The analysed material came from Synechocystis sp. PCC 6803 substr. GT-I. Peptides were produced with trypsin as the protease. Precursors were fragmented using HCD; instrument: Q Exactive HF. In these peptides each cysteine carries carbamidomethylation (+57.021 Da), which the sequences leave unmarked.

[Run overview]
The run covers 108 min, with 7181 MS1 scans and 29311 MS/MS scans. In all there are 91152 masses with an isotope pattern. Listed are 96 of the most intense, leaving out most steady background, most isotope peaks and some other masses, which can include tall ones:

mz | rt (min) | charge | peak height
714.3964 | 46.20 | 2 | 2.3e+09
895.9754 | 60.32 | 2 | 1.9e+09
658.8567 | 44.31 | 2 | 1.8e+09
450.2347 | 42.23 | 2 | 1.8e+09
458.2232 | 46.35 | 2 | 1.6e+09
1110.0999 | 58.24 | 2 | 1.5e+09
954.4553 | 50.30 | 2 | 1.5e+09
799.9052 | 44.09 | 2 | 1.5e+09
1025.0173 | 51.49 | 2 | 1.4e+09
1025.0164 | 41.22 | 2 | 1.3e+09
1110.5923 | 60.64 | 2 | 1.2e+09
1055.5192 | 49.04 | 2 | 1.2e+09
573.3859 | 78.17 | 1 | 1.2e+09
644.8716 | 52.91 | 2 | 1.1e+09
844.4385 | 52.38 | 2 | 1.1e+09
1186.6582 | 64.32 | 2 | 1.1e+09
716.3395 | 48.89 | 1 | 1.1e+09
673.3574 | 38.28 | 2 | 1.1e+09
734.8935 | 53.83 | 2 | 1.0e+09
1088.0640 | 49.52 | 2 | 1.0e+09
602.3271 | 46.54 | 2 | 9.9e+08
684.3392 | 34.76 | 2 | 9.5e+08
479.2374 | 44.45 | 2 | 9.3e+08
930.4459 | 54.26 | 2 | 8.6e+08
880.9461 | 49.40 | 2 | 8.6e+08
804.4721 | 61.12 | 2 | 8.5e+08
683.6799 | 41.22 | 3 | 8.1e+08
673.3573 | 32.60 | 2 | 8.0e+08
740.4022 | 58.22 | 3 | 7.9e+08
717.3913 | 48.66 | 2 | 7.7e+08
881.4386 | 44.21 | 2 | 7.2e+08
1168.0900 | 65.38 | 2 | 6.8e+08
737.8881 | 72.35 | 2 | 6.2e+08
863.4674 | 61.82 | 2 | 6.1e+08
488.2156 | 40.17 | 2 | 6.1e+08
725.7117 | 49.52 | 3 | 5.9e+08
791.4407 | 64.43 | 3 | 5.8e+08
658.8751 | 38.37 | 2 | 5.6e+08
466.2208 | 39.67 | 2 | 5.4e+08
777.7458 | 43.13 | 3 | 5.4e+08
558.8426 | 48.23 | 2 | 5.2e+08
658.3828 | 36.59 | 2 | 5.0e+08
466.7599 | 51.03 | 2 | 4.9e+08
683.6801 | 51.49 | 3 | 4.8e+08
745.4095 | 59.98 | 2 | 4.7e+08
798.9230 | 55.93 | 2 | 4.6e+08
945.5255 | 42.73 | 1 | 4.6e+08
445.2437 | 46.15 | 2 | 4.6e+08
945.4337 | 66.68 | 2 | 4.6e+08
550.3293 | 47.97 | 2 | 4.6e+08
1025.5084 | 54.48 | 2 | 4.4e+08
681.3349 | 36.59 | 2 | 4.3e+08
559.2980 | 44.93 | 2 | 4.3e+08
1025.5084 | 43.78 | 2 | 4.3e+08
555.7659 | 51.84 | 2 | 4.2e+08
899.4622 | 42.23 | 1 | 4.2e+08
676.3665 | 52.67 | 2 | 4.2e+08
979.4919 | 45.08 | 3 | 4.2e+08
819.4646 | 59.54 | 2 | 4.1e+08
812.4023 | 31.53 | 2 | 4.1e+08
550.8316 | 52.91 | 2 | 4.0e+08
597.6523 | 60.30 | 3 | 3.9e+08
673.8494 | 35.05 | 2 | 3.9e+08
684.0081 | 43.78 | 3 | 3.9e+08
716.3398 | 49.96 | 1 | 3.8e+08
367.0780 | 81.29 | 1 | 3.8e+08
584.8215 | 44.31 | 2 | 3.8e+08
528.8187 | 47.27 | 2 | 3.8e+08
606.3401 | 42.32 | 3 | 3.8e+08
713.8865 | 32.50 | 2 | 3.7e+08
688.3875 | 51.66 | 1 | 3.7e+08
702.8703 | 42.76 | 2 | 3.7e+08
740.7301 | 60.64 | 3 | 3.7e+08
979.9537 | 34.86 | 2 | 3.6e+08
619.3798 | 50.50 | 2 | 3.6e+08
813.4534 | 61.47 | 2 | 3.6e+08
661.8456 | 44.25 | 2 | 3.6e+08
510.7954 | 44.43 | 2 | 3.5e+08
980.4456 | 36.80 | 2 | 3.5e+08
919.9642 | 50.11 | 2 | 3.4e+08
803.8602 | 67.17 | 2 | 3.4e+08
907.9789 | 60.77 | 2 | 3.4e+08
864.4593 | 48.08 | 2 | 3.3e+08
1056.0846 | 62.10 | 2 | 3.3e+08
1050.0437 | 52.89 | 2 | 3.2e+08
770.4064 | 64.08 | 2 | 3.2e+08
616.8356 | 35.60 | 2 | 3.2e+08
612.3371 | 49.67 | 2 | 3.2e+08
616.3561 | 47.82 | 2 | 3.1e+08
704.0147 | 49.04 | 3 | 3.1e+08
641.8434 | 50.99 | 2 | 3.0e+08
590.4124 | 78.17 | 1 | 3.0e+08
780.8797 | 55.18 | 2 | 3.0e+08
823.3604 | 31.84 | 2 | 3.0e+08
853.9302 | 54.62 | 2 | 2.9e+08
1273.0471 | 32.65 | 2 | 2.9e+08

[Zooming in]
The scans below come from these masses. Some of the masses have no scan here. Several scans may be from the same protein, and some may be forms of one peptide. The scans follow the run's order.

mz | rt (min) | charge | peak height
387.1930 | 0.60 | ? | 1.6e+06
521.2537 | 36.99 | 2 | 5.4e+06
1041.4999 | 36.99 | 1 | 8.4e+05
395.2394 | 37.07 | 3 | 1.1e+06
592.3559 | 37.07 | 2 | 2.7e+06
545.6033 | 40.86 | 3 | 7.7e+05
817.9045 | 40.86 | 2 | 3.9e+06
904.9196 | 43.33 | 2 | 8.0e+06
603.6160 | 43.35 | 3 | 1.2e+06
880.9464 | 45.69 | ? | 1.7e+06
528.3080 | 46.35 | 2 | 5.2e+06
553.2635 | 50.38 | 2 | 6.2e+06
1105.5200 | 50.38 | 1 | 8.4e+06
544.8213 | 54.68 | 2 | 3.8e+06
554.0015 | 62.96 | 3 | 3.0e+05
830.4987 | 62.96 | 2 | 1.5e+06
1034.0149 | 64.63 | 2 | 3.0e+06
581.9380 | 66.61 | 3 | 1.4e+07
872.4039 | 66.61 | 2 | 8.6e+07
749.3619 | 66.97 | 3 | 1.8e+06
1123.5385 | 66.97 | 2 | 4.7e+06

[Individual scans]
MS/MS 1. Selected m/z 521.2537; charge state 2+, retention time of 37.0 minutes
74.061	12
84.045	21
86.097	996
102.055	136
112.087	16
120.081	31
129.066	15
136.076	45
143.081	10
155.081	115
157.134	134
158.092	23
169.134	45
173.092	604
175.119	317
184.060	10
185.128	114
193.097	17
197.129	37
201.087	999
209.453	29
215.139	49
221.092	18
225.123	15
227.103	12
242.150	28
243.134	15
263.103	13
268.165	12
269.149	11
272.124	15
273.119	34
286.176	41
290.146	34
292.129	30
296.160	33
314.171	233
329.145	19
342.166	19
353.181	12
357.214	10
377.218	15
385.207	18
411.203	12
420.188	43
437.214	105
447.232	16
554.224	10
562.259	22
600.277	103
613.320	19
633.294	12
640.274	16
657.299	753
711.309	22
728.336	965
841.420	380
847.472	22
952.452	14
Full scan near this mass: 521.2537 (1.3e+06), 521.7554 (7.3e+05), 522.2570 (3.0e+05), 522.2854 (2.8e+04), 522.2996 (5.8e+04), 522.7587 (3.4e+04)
Assignments:
m/z 201.087: b2
m/z 86.097: Imm-L/I
m/z 728.336: y6
m/z 657.299: y5
m/z 173.092: a2
m/z 841.420: y7
m/z 175.119: y1
m/z 314.171: b3
m/z 102.055: Imm-E
m/z 157.134: int IA-CO
m/z 185.128: int IA
m/z 437.214: y3
m/z 600.277: y4
m/z 215.139: int EI-CO
m/z 136.076: Imm-Y
m/z 420.188: y3-NH3
m/z 286.176: a3
m/z 273.119: y2-NH3
m/z 290.146: y2
m/z 296.160: b3-H2O
m/z 120.081: Imm-F
m/z 292.129: y4-NH3++
m/z 242.150: int IAG
m/z 158.092: y1-NH3
m/z 711.309: y6-NH3
m/z 84.045: Imm-E-H2O
m/z 385.207: b4
m/z 221.092: int GY
m/z 193.097: int GY-CO
m/z 112.087: Imm-R-NH3
m/z 640.274: y5-NH3
m/z 129.066: int AG
m/z 243.134: int EI
m/z 225.123: int EI-H2O
m/z 952.452: y8-H2O
m/z 263.103: int FD
m/z 357.214: a4
Best match: AEIAGYFDR (prob. 99%)
Protein: C-phycocyanin beta subunit (cpcB, Q54714)

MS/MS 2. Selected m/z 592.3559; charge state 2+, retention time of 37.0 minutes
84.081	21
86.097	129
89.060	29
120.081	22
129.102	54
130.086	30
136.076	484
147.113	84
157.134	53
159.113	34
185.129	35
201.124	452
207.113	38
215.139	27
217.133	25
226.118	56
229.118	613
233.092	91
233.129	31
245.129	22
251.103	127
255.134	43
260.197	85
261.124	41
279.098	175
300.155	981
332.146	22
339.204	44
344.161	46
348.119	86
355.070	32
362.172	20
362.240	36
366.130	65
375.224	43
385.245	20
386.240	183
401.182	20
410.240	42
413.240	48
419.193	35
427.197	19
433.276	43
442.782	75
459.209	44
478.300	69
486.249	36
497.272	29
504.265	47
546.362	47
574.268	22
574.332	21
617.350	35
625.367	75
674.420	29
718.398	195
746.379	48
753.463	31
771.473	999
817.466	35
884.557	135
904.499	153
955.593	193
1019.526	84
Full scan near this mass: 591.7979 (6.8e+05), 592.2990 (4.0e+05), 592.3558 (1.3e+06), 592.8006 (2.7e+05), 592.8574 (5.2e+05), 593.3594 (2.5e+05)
Assignments:
m/z 771.473: y7
m/z 300.155: b3
m/z 229.118: b2
m/z 201.124: a2
m/z 955.593: y9
m/z 386.240: y7++
m/z 884.557: y8
m/z 86.097: Imm-L/I
m/z 147.113: y1
m/z 625.367: int PQLASK
m/z 442.782: y8++
m/z 478.300: y9++
m/z 226.118: int PQ
m/z 129.102: y1-H2O
m/z 157.134: int LA-CO
m/z 413.240: b4
m/z 546.362: y5
m/z 339.204: int LPQ
m/z 433.276: y4
m/z 410.240: int ALPQ
m/z 362.240: y3
m/z 185.129: int LA
m/z 753.463: y7-H2O
m/z 130.086: y1-NH3
m/z 497.272: int PQLAS
m/z 674.420: y6
m/z 84.081: Imm-K-NH3
m/z 385.245: a4
Best match: DLALPQLASKK (prob. 99%)
Protein: Photosystem I reaction center subunit PsaK 2 (psaK2, P74564)

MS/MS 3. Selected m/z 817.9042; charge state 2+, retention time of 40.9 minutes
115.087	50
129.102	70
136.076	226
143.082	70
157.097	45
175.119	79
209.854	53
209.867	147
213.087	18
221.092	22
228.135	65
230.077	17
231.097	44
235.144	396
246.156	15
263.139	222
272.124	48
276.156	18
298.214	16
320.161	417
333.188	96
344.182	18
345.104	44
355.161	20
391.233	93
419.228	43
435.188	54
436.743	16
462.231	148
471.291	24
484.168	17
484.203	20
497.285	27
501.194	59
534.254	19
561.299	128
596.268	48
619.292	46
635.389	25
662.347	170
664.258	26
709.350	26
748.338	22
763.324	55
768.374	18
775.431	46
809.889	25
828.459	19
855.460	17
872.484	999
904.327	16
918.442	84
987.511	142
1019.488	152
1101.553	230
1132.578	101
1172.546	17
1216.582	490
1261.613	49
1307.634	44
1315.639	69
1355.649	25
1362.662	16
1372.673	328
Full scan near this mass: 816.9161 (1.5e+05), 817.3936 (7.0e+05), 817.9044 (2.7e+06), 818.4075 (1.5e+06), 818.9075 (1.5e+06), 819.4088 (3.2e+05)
Assignments:
m/z 872.484: y8
m/z 1216.582: y11
m/z 320.161: b3
m/z 235.144: a2
m/z 1372.673: y13
m/z 1101.553: y10
m/z 136.076: Imm-Y
m/z 263.139: b2
m/z 662.347: y6
m/z 462.231: y4
m/z 987.511: y9
m/z 561.299: y5
m/z 333.188: y3
m/z 391.233: a4
m/z 175.119: y1
m/z 129.102: int GV-CO
m/z 1315.639: y12
m/z 763.324: b7
m/z 435.188: int YGVD
m/z 775.431: y7
m/z 157.097: int GV
m/z 345.104: int DND
m/z 419.228: b4
m/z 1355.649: y13-NH3
m/z 221.092: int YG
m/z 534.254: b5
m/z 768.374: y14++
m/z 213.087: int DP
m/z 230.077: int DN
m/z 855.460: y8-NH3
m/z 436.743: y8++
m/z 246.156: y2
Best match: VYGVDNDPLTVESAR (prob. 99%)
Protein: Ribosomal protein L11 methyltransferase (prmA, P73820)
Probable second peptide in the scan: AAETELTVAEDLDEK [z=2] - b2 143.082, b3 272.124, y2 276.156, y5 619.292, y6 748.338, y8 918.442, y9 1019.488, y10 1132.578, y11 1261.613, y12 1362.662

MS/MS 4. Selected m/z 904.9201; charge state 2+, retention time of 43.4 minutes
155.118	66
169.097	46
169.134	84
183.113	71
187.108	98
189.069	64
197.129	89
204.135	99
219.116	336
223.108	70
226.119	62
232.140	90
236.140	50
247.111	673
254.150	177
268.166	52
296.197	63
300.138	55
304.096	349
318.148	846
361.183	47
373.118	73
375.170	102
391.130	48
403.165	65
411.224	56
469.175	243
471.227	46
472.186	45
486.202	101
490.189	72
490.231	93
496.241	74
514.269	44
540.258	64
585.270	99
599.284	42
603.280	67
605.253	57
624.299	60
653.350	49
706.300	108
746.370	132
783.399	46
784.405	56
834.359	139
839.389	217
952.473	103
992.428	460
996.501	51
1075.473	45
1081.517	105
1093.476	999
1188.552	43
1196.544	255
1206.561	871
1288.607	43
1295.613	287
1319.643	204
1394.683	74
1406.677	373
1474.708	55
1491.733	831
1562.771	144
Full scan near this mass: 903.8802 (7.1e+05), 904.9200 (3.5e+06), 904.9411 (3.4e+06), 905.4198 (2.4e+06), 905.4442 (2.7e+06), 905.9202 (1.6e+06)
Assignments:
m/z 1093.476: y10
m/z 1206.561: y11
m/z 992.428: y9
m/z 1406.677: y13
m/z 304.096: b3
m/z 1319.643: y12
m/z 834.359: y7
m/z 706.300: y6
m/z 375.170: a4
m/z 585.270: b6-H2O
m/z 187.108: int VS
m/z 490.231: y4
m/z 232.140: y2
m/z 603.280: b6
m/z 403.165: b4
m/z 189.069: b2
m/z 605.253: y5
m/z 361.183: y3
m/z 169.097: int VS-H2O
m/z 472.186: b5-H2O
m/z 1075.473: y10-H2O
m/z 1188.552: y11-H2O
Best match: GMDVSIITSAQTDEEGR (prob. 99%)
Protein: Large ribosomal subunit protein uL5 (rplE, P73308)
Probable second peptide in the scan: M[+15.9949]VAPVVDEISQQYEGK [z=2] - y2 204.135, b2 247.111, b3 318.148, y4 496.241, b5 514.269, y5 624.299, y7 839.389, y8 952.473, y9 1081.517, y10 1196.544, y11 1295.613, y12 1394.683, y13 1491.733, y14 1562.771

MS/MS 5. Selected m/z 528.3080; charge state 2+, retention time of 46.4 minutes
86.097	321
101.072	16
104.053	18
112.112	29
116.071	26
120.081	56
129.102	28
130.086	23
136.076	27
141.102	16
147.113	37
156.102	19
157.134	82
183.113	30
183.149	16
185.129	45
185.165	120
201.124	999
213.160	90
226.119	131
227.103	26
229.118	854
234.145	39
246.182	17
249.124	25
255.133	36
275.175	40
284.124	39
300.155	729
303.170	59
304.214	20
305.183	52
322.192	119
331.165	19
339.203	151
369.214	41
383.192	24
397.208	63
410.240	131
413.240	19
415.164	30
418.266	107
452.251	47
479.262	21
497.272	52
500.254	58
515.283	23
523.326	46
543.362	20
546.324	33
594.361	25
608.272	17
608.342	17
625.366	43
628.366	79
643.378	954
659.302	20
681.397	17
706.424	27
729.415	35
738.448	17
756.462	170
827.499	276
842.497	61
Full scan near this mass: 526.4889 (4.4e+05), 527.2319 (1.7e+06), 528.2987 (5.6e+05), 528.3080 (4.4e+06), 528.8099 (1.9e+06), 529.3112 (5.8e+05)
Against scan 2, this peptide measures about 128.10 Da lighter. Recurring here: scan 2's b2, b3, b4 and y1. Shifted by that mass: scan 2's y3 to 234.145 (y2 here), y4 to 305.183 (y3 here), y5 to 418.266 (y4 here), y6 to 546.324 (y5 here), y7 to 643.378 (y6 here).
Assignments:
m/z 201.124: a2
m/z 643.378: y6
m/z 229.118: b2
m/z 300.155: b3
m/z 86.097: Imm-L/I
m/z 827.499: y8
m/z 756.462: y7
m/z 339.203: int LPQ
m/z 226.119: int PQ
m/z 410.240: int ALPQ
m/z 322.192: y6++
m/z 418.266: y4
m/z 157.134: int LA-CO
m/z 497.272: int PQLAS
m/z 305.183: y3
m/z 185.129: int LA
m/z 625.366: y6-H2O
m/z 234.145: y2
m/z 147.113: y1
m/z 546.324: y5
m/z 129.102: y1-H2O
m/z 130.086: y1-NH3
m/z 413.240: b4
m/z 738.448: y7-H2O
m/z 101.072: Imm-Q
Best match: DLALPQLASK (prob. 99%)
Protein: Photosystem I reaction center subunit PsaK 2 (psaK2, P74564)

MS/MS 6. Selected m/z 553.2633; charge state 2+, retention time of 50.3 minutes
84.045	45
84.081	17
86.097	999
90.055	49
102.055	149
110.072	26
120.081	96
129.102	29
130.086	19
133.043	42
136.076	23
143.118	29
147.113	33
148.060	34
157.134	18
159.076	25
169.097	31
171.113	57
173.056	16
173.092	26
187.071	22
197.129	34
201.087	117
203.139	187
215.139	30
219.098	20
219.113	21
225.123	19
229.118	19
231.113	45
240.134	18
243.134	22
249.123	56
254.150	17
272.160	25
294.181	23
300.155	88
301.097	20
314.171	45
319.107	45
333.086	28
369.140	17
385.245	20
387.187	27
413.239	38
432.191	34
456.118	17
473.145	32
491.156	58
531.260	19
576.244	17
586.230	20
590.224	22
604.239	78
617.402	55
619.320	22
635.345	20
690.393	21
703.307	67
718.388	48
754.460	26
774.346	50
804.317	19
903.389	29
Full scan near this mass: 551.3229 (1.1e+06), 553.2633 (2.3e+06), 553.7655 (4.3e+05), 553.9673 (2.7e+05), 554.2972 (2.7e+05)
Assignments:
m/z 86.097: Imm-L/I
m/z 203.139: y2
m/z 102.055: Imm-E
m/z 201.087: int AE
m/z 300.155: int VAE
m/z 604.239: b6
m/z 703.307: b7
m/z 491.156: b5
m/z 171.113: int VA
m/z 774.346: b8
m/z 90.055: y1
m/z 84.045: Imm-E-H2O
m/z 314.171: y3-H2O
m/z 319.107: int CSA
m/z 133.043: Imm-C(cam)
m/z 413.239: int IVAE
m/z 432.191: int CSAI
m/z 473.145: b5-H2O
m/z 215.139: int EI-CO
m/z 903.389: b9
m/z 143.118: int VA-CO
m/z 333.086: b3
m/z 173.092: int AE-CO
m/z 272.160: int SAI
m/z 159.076: int SA
m/z 243.134: int EI
m/z 586.230: b6-H2O
m/z 301.097: int CSA-H2O
m/z 225.123: int EI-H2O
m/z 576.244: a6
m/z 254.150: int SAI-H2O
m/z 173.056: b2
Best match: GDCSAIVAEIA (prob. 99%)
Protein: C-phycocyanin beta subunit (cpcB, Q54714)

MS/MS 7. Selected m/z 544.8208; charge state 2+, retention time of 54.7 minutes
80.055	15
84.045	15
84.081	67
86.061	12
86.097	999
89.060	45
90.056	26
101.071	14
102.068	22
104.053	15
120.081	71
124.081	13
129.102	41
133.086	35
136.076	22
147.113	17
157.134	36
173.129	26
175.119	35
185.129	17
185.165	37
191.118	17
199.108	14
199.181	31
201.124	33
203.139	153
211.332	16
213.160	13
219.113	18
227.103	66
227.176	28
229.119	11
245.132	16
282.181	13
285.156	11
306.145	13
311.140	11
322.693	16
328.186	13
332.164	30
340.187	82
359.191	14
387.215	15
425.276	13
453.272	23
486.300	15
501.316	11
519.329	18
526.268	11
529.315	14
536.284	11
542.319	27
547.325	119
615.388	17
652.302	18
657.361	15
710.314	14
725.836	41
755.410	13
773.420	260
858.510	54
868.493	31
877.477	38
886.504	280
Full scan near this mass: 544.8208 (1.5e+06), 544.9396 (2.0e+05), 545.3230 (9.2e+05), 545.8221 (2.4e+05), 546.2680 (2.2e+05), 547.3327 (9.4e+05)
Assignments:
m/z 86.097: Imm-L/I
m/z 886.504: b8
m/z 773.420: b7
m/z 203.139: y2
m/z 547.325: b5
m/z 340.187: int LPE
m/z 120.081: Imm-F
m/z 84.081: Imm-K-NH3
m/z 227.103: int PE
m/z 858.510: a8
m/z 199.181: int LL-CO
m/z 868.493: b8-H2O
m/z 227.176: int LL
m/z 542.319: y5
m/z 90.056: y1
m/z 453.272: int LPEL
m/z 519.329: a5
m/z 185.129: y2-H2O
m/z 322.693: b6++
m/z 84.045: Imm-E-H2O
m/z 387.215: b7++
m/z 529.315: b5-H2O
m/z 199.108: int PE-CO
m/z 306.145: int TFG
m/z 755.410: b7-H2O
Best match: KTFGLPELLA (prob. 99%)
Protein: Photosystem I reaction center subunit PsaK 2 (psaK2, P74564)

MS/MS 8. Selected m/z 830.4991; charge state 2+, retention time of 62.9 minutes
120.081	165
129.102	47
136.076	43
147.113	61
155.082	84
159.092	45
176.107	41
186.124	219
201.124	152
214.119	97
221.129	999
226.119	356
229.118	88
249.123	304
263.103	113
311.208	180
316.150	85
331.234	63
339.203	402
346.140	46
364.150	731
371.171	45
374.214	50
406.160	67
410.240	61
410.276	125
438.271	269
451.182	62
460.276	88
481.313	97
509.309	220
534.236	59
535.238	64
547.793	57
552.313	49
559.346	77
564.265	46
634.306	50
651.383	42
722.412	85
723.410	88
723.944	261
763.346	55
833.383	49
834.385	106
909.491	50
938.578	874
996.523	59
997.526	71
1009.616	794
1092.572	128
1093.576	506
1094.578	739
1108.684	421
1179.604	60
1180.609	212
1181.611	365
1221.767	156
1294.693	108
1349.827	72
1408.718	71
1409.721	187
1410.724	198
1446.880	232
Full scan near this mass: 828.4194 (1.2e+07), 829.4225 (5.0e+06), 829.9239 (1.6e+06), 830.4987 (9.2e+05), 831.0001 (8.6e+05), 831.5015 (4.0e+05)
Assignments:
m/z 938.578: y8
m/z 1009.616: y9
m/z 1108.684: y10
m/z 339.203: int PLQ
m/z 226.119: int PGA
m/z 438.271: int PGALV
m/z 723.944: y14++
m/z 1446.880: y14
m/z 509.309: int PGALVA
m/z 186.124: a2
m/z 1221.767: y11
m/z 214.119: b2
m/z 1349.827: y13
m/z 410.240: int APLQ
m/z 374.214: y3
m/z 552.313: b6
m/z 651.383: b7
Best match: NVPGALVAPLQLLAQR (prob. 90%)
Protein: Prephenate dehydratase (pheA, P72808)

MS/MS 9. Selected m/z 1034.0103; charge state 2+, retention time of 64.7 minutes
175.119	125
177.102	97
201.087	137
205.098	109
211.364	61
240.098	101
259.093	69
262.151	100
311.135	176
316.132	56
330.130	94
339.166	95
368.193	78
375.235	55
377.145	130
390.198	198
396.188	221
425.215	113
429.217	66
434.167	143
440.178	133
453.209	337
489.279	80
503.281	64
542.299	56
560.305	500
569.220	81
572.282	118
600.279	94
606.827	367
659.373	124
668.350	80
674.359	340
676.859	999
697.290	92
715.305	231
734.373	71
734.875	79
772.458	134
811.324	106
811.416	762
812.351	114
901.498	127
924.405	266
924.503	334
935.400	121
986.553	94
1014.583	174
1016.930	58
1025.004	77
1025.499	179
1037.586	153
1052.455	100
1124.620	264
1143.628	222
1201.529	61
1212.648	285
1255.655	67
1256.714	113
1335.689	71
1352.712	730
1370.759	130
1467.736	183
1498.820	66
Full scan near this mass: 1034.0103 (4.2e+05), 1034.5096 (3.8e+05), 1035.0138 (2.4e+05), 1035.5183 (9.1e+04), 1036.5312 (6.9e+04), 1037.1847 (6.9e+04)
Assignments:
m/z 676.859: y12++
m/z 811.416: y7
m/z 1352.712: y12
m/z 674.359: y6
m/z 453.209: b6
m/z 924.503: y8
m/z 1124.620: y10
m/z 715.305: b8
m/z 396.188: b5
m/z 1467.736: y13
m/z 1025.499: parent-NH3++
m/z 1037.586: y9
m/z 377.145: int GGFD
m/z 175.119: y1
m/z 572.282: a7
m/z 812.351: b9
m/z 425.215: a6
m/z 205.098: int GF
m/z 262.151: y2
m/z 177.102: int GF-CO
m/z 339.166: b4
m/z 600.279: b7
m/z 697.290: b8-H2O
m/z 668.350: y12-NH3++
m/z 489.279: y4
m/z 734.875: y13++ isotope
m/z 368.193: a5
m/z 1025.004: parent-H2O++
m/z 734.373: y13++
m/z 1335.689: y12-NH3
m/z 1255.655: y11
m/z 429.217: int PMSL
m/z 316.132: int PMS
m/z 542.299: y5-H2O
m/z 375.235: y3
Best match: [-17.0265]-QGLGGGFDPMSLIHNANLSR (prob. 99%)
Protein: Sll0761 protein (sll0761, Q55617)

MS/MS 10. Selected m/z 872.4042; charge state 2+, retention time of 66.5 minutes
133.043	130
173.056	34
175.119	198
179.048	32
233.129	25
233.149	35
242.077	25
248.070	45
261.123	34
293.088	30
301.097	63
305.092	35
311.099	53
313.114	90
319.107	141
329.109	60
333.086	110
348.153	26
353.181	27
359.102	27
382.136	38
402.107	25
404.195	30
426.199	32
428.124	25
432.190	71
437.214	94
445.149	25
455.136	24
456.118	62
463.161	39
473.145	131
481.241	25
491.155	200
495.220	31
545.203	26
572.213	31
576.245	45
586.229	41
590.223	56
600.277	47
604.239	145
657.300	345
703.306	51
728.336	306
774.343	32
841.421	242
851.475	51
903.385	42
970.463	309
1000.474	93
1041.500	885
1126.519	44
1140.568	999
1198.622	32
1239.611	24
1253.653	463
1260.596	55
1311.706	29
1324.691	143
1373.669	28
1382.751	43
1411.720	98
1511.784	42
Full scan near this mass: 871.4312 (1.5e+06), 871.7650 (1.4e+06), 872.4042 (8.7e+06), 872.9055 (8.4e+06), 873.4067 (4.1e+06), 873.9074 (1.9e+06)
Against scan 6, the neutral mass is about 638.28 Da heavier. Shared peaks include scan 6's b2, b3, b5, b6, b7, b8 and b9. Moved by the same mass: that scan's y1 to 728.336 (y6 here), y2 to 841.421 (y7 here).
Assignments:
m/z 1140.568: y10
m/z 1041.500: y9
m/z 1253.653: y11
m/z 657.300: y5
m/z 970.463: y8
m/z 728.336: y6
m/z 841.421: y7
m/z 491.155: b5
m/z 175.119: y1
m/z 604.239: b6
m/z 1324.691: y12
m/z 319.107: int CSA
m/z 473.145: b5-H2O
m/z 133.043: Imm-C(cam)
m/z 333.086: b3
m/z 1411.720: y13
m/z 437.214: y3
m/z 432.190: int CSAI
m/z 301.097: int CSA-H2O
m/z 703.306: b7
m/z 600.277: y4
m/z 248.070: int CS
m/z 576.245: a6
m/z 1126.519: b12-H2O
m/z 903.385: b9
m/z 586.229: b6-H2O
m/z 463.161: a5
m/z 305.092: a3
m/z 173.056: b2
m/z 774.343: b8
m/z 402.107: b4-H2O
Best match: GDCSAIVAEIAGYFDR (prob. 99%)
Protein: C-phycocyanin beta subunit (cpcB, Q54714)

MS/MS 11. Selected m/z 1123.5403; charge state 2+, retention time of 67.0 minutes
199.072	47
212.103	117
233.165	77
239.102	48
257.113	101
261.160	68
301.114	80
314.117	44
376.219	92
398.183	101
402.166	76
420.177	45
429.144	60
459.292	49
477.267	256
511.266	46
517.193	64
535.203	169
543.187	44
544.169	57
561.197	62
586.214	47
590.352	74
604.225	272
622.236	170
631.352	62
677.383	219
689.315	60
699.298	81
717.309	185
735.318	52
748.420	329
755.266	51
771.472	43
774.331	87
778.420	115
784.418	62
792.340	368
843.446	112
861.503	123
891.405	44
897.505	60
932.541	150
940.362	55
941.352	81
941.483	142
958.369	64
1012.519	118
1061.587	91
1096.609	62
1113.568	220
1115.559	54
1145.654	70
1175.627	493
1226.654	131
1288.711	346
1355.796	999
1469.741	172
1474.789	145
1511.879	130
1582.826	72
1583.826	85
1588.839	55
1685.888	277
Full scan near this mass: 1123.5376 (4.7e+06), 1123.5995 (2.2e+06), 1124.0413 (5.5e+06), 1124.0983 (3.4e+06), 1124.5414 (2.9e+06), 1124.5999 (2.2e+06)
Assignments:
m/z 1175.627: y11
m/z 1288.711: y12
m/z 748.420: y7
m/z 1685.888: y15
m/z 477.267: y4
m/z 677.383: y6
m/z 932.541: y9
m/z 1474.789: y13
m/z 861.503: y8
m/z 843.446: y15++
m/z 398.183: int PNW
m/z 376.219: y3
m/z 1061.587: y10
m/z 941.352: b8-NH3
m/z 301.114: int ADN
m/z 590.352: y5
m/z 958.369: b8
m/z 561.197: b5
m/z 429.144: b4-H2O
m/z 544.169: b5-NH3
m/z 940.362: b8-H2O
m/z 1588.839: y14
m/z 755.266: b7-NH3
m/z 511.266: int PNWI
m/z 543.187: b5-H2O
m/z 314.117: b3-H2O
Best match: EMADNPNWINEAIASITTQK (prob. 99%)
Protein: N(1)-aminopropylagmatine ureohydrolase (speB1, P72703)
Probable second peptide in the scan: FLEGSELNELTAYFQSGALR [z=2] - b2 261.160, y6 631.352, y7 778.420, y8 941.483, y9 1012.519, y10 1113.568, y11 1226.654, y13 1469.741, y14 1582.826

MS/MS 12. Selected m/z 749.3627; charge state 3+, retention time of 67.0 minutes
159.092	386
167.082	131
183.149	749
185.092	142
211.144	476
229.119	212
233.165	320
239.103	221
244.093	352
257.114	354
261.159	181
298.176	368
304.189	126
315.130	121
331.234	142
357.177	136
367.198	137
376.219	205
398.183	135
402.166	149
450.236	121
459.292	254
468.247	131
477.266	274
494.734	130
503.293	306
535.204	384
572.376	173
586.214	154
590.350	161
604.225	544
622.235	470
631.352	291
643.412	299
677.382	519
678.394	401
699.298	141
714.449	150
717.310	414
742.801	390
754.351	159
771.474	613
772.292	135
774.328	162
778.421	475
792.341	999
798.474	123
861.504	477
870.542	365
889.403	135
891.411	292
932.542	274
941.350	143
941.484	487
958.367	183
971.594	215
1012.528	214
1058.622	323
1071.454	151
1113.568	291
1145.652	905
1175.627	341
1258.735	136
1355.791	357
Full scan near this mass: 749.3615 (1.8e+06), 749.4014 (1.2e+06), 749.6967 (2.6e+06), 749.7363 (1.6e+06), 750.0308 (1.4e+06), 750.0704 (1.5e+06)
The same neutral mass as scan 11, at another charge and at about the same time. The peaks in common include scan 11's b8, y3, y4, y5, y6, y8, y9 and y11.
Assignments:
m/z 677.382: y6
m/z 861.504: y8
m/z 159.092: Imm-W
m/z 1175.627: y11
m/z 477.266: y4
m/z 932.542: y9
m/z 376.219: y3
m/z 958.367: b8
m/z 590.350: y5
m/z 1071.454: b9
m/z 941.350: b8-NH3
m/z 772.292: b7
Best match: EMADNPNWINEAIASITTQK (prob. 90%)
Protein: N(1)-aminopropylagmatine ureohydrolase (speB1, P72703)
Probable second peptide in the scan: FLEGSELNELTAYFQSGALR [z=3] - b2 261.159, y5 503.293, y6 631.352, y7 778.421, y8 941.484, y10 1113.568

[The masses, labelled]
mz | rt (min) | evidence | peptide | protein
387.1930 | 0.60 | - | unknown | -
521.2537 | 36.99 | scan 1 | AEIAGYFDR | cpcB
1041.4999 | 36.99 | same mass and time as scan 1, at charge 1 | AEIAGYFDR | cpcB
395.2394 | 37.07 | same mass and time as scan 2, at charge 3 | DLALPQLASKK | psaK2
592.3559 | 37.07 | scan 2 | DLALPQLASKK | psaK2
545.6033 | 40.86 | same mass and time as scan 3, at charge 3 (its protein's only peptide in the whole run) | VYGVDNDPLTVESAR | prmA (rests on one peptide)
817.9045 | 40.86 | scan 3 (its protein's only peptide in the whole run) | VYGVDNDPLTVESAR | prmA (rests on one peptide)
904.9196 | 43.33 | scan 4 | GMDVSIITSAQTDEEGR | rplE
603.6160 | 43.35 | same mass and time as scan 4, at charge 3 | GMDVSIITSAQTDEEGR | rplE
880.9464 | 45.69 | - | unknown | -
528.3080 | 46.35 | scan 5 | DLALPQLASK | psaK2
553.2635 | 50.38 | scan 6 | GDCSAIVAEIA | cpcB
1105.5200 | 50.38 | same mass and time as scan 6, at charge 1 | GDCSAIVAEIA | cpcB
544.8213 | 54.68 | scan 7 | KTFGLPELLA | psaK2
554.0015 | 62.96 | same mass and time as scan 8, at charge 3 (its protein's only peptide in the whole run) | NVPGALVAPLQLLAQR | pheA (rests on one peptide)
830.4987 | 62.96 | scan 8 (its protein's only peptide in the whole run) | NVPGALVAPLQLLAQR | pheA (rests on one peptide)
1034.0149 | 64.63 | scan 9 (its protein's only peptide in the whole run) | [-17.0265]-QGLGGGFDPMSLIHNANLSR | Sll0761 protein (Q55617) (rests on one peptide)
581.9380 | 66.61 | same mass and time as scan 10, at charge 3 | GDCSAIVAEIAGYFDR | cpcB
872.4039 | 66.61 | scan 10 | GDCSAIVAEIAGYFDR | cpcB
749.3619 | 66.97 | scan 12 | EMADNPNWINEAIASITTQK | speB1
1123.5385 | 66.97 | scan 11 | EMADNPNWINEAIASITTQK | speB1

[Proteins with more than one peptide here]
- Scans 1, 6 and 10: 3 peptides of C-phycocyanin beta subunit (cpcB, Q54714). These scans cover residues 151-166 of its 172 residues.
- Scans 2, 5 and 7: 3 peptides of Photosystem I reaction center subunit PsaK 2 (psaK2, P74564). These scans cover residues 49-68 of its 90 residues.